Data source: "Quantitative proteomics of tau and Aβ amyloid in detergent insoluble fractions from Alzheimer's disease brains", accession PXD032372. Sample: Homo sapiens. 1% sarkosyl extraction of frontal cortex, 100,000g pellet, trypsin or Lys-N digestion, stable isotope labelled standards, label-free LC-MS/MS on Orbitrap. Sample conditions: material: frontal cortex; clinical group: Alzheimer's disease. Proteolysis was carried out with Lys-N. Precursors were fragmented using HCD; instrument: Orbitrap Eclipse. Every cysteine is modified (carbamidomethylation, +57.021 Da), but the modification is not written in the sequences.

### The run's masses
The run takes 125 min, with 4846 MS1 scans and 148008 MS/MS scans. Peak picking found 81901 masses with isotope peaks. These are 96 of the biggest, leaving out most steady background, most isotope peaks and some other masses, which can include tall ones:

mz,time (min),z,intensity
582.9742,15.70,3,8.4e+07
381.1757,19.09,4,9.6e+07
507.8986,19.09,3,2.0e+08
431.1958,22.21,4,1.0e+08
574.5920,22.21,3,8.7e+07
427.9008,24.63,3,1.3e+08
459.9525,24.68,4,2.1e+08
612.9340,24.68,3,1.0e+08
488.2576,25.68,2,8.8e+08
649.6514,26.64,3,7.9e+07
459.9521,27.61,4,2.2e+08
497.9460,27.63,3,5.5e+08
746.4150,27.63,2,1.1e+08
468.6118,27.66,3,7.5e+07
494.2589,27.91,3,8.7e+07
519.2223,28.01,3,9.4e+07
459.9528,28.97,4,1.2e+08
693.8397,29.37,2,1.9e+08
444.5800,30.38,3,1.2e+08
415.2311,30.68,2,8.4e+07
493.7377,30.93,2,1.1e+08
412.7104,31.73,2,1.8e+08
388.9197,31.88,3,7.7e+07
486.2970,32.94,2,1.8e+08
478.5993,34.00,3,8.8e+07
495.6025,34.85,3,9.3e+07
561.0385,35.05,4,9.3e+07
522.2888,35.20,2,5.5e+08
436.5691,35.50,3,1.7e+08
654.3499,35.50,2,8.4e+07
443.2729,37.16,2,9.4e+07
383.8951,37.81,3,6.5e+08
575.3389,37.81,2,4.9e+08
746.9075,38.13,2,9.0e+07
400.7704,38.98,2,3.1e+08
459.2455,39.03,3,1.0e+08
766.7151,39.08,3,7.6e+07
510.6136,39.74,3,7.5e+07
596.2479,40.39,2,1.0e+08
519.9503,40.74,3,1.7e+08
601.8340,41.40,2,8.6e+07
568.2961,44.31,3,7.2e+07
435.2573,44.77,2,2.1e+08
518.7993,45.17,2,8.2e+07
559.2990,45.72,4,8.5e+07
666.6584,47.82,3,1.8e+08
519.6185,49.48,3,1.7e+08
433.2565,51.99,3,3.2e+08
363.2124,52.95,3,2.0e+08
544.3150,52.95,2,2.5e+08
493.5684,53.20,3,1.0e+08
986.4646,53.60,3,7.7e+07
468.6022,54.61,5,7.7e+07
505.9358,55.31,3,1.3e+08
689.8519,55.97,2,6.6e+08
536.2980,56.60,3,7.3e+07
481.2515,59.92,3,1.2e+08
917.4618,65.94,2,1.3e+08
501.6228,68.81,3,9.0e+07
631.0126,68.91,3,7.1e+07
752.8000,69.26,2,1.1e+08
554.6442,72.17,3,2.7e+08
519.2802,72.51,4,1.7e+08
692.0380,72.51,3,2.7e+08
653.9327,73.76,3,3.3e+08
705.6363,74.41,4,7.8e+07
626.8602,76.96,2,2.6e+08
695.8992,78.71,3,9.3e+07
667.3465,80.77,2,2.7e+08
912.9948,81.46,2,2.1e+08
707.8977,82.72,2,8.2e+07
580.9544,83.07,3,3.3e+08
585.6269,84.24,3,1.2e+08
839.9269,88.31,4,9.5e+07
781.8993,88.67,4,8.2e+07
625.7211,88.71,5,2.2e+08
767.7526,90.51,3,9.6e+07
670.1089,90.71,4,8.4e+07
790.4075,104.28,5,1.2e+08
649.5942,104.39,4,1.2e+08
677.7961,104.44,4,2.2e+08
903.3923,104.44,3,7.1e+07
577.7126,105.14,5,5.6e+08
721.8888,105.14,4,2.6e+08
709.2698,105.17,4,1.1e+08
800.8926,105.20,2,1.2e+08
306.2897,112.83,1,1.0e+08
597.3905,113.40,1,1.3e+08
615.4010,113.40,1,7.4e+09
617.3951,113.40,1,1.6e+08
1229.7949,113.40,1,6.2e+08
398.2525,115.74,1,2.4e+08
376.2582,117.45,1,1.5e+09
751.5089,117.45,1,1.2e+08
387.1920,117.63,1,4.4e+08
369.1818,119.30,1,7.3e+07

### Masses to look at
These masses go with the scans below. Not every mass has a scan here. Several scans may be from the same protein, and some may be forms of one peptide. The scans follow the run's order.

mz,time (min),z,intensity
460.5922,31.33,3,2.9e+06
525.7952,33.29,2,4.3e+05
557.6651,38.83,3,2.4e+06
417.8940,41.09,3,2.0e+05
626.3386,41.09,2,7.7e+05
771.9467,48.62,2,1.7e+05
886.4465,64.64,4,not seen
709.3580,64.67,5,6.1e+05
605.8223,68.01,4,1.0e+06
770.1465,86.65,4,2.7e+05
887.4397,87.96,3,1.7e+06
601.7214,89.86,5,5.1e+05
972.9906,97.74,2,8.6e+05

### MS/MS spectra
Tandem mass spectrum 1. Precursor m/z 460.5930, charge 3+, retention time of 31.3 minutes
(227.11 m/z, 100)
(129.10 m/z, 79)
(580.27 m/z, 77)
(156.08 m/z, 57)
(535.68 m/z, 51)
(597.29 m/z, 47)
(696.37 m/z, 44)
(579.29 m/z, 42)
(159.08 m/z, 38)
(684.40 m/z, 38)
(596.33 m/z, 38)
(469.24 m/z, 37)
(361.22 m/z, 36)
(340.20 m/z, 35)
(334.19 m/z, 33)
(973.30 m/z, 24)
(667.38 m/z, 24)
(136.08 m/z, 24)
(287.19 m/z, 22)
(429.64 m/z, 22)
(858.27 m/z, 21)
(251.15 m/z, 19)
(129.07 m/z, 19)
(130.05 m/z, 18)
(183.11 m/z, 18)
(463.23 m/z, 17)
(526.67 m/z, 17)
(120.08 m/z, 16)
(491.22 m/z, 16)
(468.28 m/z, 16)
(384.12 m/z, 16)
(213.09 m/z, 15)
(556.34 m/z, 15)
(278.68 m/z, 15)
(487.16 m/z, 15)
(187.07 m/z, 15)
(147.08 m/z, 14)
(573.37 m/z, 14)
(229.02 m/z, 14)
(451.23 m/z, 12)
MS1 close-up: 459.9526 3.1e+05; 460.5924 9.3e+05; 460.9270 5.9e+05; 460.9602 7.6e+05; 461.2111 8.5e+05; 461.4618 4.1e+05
Sequence: KKLDAQVQELHA (near certain)
From: Myosin-10 (MYH10, P35580)
Explained peaks: b2 2+ (129.10), DA-CO internal (159.08), DA internal (187.07), y2 (227.11), LH internal (251.15), b5 2+ (278.68), b6-NH3 2+ (334.19), y3 (340.20), y4-H2O (451.23), b4-NH3 (468.28), y4 (469.24), b5 (556.34), y5-H2O (579.29), y5-NH3 (580.27), y5 (597.29), b6-NH3 (667.38), b6 (684.40), y6 (696.37)

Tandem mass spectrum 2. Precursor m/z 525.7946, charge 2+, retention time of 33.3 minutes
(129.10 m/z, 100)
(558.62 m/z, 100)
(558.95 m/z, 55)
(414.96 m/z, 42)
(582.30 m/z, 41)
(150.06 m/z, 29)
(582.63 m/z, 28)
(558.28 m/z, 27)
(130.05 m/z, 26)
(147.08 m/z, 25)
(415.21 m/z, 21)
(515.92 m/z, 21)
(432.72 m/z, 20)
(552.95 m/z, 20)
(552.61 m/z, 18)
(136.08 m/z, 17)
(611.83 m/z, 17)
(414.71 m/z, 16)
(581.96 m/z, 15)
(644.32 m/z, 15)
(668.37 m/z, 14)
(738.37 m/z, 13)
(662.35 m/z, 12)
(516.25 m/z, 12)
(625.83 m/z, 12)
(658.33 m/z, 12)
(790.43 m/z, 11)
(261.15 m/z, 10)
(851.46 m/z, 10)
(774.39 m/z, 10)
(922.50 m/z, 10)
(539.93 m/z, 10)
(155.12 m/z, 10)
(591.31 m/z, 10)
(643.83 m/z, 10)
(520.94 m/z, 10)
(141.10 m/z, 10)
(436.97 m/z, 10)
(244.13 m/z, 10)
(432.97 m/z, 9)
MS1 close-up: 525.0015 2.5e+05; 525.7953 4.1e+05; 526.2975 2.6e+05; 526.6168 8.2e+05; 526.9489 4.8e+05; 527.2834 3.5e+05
Sequence: KALAYDKLE (very likely)
From: Myosin-10 (MYH10, P35580)
Explained peaks: y1-H2O (130.05), Imm-Y (136.08), y4-NH3 2+ (244.13), y2 (261.15), b6 (662.35), y6 (738.37), y7 (851.46), y8 (922.50)

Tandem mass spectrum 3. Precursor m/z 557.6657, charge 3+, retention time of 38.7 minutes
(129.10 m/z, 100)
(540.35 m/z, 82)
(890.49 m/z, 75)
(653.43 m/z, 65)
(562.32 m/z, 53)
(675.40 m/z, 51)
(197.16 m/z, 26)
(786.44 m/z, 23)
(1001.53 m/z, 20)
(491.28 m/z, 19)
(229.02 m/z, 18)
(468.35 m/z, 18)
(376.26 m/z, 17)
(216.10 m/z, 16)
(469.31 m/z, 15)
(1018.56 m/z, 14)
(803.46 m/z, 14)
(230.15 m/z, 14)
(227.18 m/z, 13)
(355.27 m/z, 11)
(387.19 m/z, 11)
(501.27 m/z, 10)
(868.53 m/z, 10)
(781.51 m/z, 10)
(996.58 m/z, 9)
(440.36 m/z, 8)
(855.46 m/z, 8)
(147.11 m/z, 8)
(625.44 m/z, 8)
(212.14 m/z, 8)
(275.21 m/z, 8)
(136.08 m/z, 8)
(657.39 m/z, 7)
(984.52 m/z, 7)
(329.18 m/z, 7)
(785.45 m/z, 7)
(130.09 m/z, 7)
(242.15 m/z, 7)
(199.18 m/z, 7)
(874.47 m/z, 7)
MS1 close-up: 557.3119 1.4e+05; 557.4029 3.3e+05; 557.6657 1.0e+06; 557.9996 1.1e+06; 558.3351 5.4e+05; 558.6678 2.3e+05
Sequence: KQVLALQSQLADTKK (near certain)
From: Myosin-10 (MYH10, P35580)
Explained peaks: y1-H2O (129.10), y1-NH3 (130.09), y1 (147.11), TK-H2O internal (212.14), QS internal (216.10), TK internal (230.15), LQ internal (242.15), y2 (275.21), LQS internal (329.18), y3 (376.26), b4 (469.31), y4 (491.28), y9-NH3 2+ (501.27), b5 (540.35), y5 (562.32), a6 (625.44), b6 (653.43), y6-H2O (657.39), y6 (675.40), y7-H2O (785.45), y7-NH3 (786.44), y7 (803.46), b8 (868.53), y8 (890.49), b9 (996.58), y9-NH3 (1001.53), y9 (1018.56)

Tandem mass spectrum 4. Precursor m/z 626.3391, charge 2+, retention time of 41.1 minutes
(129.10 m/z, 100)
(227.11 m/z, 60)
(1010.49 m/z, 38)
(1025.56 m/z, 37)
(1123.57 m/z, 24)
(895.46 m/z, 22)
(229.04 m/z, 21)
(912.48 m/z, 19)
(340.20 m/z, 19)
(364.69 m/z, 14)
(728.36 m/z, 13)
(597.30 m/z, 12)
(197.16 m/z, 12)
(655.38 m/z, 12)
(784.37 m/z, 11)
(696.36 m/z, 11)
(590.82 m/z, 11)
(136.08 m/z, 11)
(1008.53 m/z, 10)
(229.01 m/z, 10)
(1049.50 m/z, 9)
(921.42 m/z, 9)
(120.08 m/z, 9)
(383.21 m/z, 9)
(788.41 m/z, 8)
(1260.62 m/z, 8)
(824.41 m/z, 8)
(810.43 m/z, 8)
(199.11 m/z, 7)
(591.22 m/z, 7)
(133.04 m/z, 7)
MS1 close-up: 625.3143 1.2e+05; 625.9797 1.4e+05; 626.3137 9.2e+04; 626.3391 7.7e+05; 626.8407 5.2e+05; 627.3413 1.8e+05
Against scan 1, the neutral mass is about 128.09 Da lighter. Recurring here: that scan's y2, y3, y5 and y6.
Sequence: KLDAQVQELHA (near certain)
From: Myosin-10 (MYH10, P35580)
Explained peaks: y2 (227.11), y3 (340.20), y5 (597.30), b6 (655.38), y6 (696.36), y7 (824.41), y8 (895.46), b8 (912.48), b9-NH3 (1008.53), y9 (1010.49), b9 (1025.56), y10 (1123.57)

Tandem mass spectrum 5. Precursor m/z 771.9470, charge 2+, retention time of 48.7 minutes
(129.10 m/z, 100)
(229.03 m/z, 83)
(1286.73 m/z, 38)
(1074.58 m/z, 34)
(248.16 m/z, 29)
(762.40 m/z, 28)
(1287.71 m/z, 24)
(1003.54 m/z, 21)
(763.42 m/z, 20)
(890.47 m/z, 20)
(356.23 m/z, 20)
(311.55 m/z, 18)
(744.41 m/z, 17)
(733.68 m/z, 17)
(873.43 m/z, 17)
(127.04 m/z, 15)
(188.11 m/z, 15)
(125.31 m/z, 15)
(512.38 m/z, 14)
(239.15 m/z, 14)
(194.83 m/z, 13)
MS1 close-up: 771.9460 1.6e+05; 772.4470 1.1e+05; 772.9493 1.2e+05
Relative to scan 3, this peptide measures about 128.10 Da lighter. Shifted by that mass: scan 3's y3 to 248.16 (y2 here), y8 to 762.40 (y7 here), y9 to 890.47 (y8 here).
Sequence: KQVLALQSQLADTK (near certain)
From: Myosin-10 (MYH10, P35580)
Explained peaks: y1-H2O (129.10), b2-H2O (239.15), y2 (248.16), b3 (356.23), y7 (762.40), p-NH3 2+ (763.42), y8-NH3 (873.43), y8 (890.47), y9 (1003.54), y10 (1074.58), y12 (1286.73)

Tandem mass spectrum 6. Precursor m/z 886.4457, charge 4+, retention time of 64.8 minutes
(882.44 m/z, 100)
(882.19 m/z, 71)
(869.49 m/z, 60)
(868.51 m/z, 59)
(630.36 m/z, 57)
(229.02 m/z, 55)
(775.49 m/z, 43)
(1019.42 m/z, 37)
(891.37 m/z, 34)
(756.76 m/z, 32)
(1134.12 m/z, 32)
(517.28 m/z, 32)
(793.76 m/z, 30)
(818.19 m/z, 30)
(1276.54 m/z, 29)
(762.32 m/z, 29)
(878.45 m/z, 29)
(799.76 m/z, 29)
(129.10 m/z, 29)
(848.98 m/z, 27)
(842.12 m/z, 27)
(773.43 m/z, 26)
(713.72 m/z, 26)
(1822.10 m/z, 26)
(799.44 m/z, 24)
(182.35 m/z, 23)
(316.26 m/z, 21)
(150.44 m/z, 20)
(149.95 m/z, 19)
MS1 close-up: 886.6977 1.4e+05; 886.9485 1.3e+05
Sequence: KLNLSSRIRQLEEEKNSLQEQQEEEEEAR (very likely)
From: Myosin-10 (MYH10, P35580)
Explained peaks: y6 (762.32), b20 3+ (799.44), b21 3+ (842.12), p-NH3 4+ (882.19), p-NH3 4+ isotope (882.44), y7 (891.37), y8 (1019.42), b19 2+ (1134.12), y10 (1276.54)

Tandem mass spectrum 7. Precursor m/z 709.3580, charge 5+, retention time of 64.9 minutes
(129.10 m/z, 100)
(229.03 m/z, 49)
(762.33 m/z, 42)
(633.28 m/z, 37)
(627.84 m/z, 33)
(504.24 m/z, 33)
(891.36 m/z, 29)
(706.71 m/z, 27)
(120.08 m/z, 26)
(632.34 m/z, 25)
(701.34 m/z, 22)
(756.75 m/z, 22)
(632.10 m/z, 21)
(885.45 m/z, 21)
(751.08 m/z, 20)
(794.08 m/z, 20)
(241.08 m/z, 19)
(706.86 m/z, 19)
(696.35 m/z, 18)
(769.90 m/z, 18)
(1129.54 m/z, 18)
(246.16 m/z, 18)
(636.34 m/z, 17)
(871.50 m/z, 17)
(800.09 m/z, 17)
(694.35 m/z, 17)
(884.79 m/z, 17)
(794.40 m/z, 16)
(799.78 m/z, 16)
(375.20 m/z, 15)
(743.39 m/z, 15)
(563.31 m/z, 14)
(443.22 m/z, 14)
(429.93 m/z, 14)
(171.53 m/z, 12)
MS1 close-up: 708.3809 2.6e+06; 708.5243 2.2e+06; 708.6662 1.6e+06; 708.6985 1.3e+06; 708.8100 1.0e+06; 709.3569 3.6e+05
Sequence: KLNLSSRIRQLEEEKNSLQEQQEEEEEAR (toss-up)
From: Myosin-10 (MYH10, P35580), if the peptide is right
Explained peaks: y2 (246.16), y3 (375.20), y4 (504.24), y5 (633.28), y6 (762.33), y7 (891.36)

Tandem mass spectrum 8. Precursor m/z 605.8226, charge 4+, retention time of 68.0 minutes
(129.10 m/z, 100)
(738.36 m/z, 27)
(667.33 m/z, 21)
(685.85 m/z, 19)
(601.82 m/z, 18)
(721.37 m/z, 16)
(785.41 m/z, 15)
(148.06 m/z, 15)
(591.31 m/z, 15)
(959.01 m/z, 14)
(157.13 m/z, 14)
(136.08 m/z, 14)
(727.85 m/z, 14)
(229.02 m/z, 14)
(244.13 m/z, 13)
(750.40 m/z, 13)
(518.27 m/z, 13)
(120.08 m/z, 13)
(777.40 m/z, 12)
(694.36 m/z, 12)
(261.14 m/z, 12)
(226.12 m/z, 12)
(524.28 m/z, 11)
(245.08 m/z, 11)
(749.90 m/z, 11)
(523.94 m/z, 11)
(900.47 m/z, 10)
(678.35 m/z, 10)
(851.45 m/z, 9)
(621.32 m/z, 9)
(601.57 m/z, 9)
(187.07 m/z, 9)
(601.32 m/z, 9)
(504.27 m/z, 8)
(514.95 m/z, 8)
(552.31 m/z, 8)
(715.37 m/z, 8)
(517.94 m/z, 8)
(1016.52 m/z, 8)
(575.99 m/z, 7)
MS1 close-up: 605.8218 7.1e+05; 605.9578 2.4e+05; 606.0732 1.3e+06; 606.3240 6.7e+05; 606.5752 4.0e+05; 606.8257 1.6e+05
Relative to scan 2, the neutral mass is about 1369.69 Da heavier. Recurring here: scan 2's y2, y6 and y7.
Sequence: KDAEALSQRLEEKALAYDKLE (near certain)
From: Myosin-10 (MYH10, P35580)
Explained peaks: Imm-Y (136.08), y1 (148.06), DA internal (187.07), b2-H2O (226.12), b2 (244.13), y2 (261.14), y4 (504.27), b14 3+ (523.94), b14 3+ isotope (524.28), p-H2O 4+ (601.32), p-NH3 4+ (601.57), p-NH3 4+ isotope (601.82), b11 2+ (621.32), y5 (667.33), b12 2+ (685.85), y6 (738.36), b13 2+ (749.90), b13 2+ isotope (750.40), b14 2+ (785.41), y7 (851.45), b17 2+ (959.01), b18 2+ (1016.52)

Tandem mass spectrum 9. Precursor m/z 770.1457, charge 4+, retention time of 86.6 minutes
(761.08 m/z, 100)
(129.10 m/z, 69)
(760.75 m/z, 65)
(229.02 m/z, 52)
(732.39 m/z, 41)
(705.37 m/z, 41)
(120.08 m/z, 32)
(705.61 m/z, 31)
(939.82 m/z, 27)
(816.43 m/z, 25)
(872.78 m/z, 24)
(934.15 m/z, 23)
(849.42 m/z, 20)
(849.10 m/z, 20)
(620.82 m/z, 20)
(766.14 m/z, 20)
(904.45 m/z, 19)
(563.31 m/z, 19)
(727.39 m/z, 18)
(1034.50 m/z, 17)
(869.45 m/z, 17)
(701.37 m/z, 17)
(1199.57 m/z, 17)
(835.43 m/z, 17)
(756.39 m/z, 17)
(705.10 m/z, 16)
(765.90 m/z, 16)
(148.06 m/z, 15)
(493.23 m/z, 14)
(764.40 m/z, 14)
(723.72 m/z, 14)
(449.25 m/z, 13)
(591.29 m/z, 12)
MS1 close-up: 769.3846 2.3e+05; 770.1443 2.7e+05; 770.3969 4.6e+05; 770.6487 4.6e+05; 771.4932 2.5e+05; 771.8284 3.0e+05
Sequence: KNRLQQELDDLTVDLDHQRQVASNLE (very likely)
From: Myosin-10 (MYH10, P35580)
Explained peaks: y1 (148.06), b7 2+ (449.25), b9 2+ (563.31), b10 2+ (620.82), y12 2+ (705.37), p-NH3 4+ (765.90), b21 3+ (849.10), b22 3+ (872.78), b24 3+ (939.82), y18 2+ (1034.50)

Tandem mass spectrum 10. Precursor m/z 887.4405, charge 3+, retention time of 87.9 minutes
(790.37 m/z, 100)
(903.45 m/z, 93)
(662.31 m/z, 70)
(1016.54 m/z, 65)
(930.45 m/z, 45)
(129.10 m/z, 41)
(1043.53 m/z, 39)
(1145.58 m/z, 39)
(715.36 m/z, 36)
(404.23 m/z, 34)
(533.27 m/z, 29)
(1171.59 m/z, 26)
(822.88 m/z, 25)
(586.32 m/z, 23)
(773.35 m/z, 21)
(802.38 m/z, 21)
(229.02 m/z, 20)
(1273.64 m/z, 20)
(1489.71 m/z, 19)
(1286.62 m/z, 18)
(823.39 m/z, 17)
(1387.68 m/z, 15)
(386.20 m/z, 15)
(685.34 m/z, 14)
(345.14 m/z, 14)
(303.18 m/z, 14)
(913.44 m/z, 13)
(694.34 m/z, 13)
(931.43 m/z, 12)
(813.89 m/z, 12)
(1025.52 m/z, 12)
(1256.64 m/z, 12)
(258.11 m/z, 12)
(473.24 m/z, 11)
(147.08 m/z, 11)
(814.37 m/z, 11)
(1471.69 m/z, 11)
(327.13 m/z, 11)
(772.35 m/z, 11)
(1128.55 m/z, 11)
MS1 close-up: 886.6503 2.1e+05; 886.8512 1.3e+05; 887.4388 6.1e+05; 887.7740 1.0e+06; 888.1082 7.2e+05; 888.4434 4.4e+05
Sequence: KDAASLESQLQDTQELLQEETRQ (near certain)
From: Myosin-10 (MYH10, P35580)
Explained peaks: y1 (147.08), QE internal (258.11), y2 (303.18), ESQ-H2O internal (327.13), ESQ internal (345.14), b4 (386.20), y3 (404.23), b5 (473.24), y4 (533.27), b6 (586.32), y5 (662.31), b13 2+ (694.34), b7 (715.36), y6-H2O (772.35), y6-NH3 (773.35), y6 (790.37), b8 (802.38), b15-H2O 2+ (813.89), b15-NH3 2+ (814.37), b15 2+ (822.88), y7 (903.45), b9-NH3 (913.44), b9 (930.45), y8 (1016.54), b10-H2O (1025.52), b10 (1043.53), y9-NH3 (1128.55), y9 (1145.58), b11 (1171.59), y10 (1273.64), b12 (1286.62), b13 (1387.68), y12-H2O (1471.69), y12 (1489.71)

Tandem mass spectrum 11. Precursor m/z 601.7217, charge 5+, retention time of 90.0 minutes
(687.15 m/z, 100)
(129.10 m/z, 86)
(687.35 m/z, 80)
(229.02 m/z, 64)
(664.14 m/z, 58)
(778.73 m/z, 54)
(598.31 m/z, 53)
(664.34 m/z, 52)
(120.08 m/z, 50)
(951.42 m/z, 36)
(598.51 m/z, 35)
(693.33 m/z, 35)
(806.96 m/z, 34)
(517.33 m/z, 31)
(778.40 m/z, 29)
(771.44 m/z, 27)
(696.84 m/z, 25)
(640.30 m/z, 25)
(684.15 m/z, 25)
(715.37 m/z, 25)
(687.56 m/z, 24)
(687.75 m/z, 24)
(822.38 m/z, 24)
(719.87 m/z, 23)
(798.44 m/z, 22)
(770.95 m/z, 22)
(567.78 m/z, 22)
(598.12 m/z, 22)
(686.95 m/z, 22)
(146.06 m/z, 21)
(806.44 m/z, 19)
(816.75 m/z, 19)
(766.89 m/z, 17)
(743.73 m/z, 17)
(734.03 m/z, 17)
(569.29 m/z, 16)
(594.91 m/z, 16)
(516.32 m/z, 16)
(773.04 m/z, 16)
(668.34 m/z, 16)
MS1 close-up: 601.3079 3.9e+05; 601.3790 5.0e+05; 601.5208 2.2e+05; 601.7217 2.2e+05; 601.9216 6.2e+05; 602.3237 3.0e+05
Sequence: KETKALSLARALEEALEAKEEFERQN as its M+1 isotope (very likely)
From: Myosin-10 (MYH10, P35580)
Explained peaks: Imm-F (120.08), p-NH3 5+ (598.12), p-NH3 5+ isotope (598.31), p-NH3 5+ 2nd isotope (598.51), y10 2+ (640.30), y5 (693.33), y11 2+ (696.84), b14 2+ (770.95), b14 2+ isotope (771.44), y20 3+ (778.40), y20 3+ isotope (778.73), b15 2+ (806.44), y6 (822.38), y7 (951.42)

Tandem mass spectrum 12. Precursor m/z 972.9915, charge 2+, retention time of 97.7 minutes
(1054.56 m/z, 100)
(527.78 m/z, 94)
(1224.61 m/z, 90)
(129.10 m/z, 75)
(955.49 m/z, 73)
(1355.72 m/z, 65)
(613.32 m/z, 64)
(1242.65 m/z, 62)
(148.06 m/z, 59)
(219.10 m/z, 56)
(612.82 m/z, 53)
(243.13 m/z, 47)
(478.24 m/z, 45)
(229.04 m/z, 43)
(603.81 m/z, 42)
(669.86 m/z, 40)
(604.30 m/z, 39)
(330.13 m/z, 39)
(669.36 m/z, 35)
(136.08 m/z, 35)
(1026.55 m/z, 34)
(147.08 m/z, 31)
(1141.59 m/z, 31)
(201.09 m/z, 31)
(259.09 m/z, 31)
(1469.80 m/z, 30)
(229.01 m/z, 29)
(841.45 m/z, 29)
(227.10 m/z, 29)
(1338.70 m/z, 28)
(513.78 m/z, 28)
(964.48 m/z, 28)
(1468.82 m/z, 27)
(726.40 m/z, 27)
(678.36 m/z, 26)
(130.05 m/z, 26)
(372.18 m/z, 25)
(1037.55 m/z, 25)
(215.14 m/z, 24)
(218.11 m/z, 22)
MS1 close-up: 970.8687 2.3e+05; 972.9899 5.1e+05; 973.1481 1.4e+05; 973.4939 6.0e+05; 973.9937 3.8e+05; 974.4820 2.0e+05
Sequence: KLQNELDNVSTLLEEAE (near certain)
From: Myosin-10 (MYH10, P35580)
Explained peaks: y1-H2O (130.05), y1 (148.06), y2-H2O (201.09), TL internal (215.14), y2 (219.10), EL internal (243.13), EE internal (259.09), y3-H2O (330.13), LEE internal (372.18), b8 2+ (478.24), b9 2+ (527.78), b11-H2O 2+ (612.82), b5 (613.32), b12-H2O 2+ (669.36), b12-NH3 2+ (669.86), b12 2+ (678.36), b13-NH3 2+ (726.40), b7 (841.45), b8 (955.49), p-NH3 2+ (964.48), a9 (1026.55), b9 (1054.56), b10 (1141.59), b11-H2O (1224.61), b11 (1242.65), b12-NH3 (1338.70), b12 (1355.72), b13 (1468.82)

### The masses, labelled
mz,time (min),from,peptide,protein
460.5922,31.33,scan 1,KKLDAQVQELHA,MYH10
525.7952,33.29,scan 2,KALAYDKLE,MYH10
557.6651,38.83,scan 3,KQVLALQSQLADTKK,MYH10
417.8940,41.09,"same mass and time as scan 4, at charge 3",KLDAQVQELHA,MYH10
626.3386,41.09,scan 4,KLDAQVQELHA,MYH10
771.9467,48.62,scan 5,KQVLALQSQLADTK,MYH10
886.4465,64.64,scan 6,KLNLSSRIRQLEEEKNSLQEQQEEEEEAR,MYH10
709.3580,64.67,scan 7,KLNLSSRIRQLEEEKNSLQEQQEEEEEAR (uncertain),"MYH10, if the peptide is right"
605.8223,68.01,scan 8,KDAEALSQRLEEKALAYDKLE,MYH10
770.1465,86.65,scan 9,KNRLQQELDDLTVDLDHQRQVASNLE,MYH10
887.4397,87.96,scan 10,KDAASLESQLQDTQELLQEETRQ,MYH10
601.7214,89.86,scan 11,KETKALSLARALEEALEAKEEFERQN as its M+1 isotope,MYH10
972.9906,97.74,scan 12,KLQNELDNVSTLLEEAE,MYH10

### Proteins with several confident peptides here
- Scans 1, 2, 3, 4, 5, 6, 8, 9, 10, 11 and 12: 11 peptides of Myosin-10 (MYH10, P35580). These scans cover residues 1255-1266, 1284-1300, 1308-1359, 1364-1378, 1399-1419, 1422-1447 and 1481-1506 of its 1976 residues. Scan 7 may belong here too.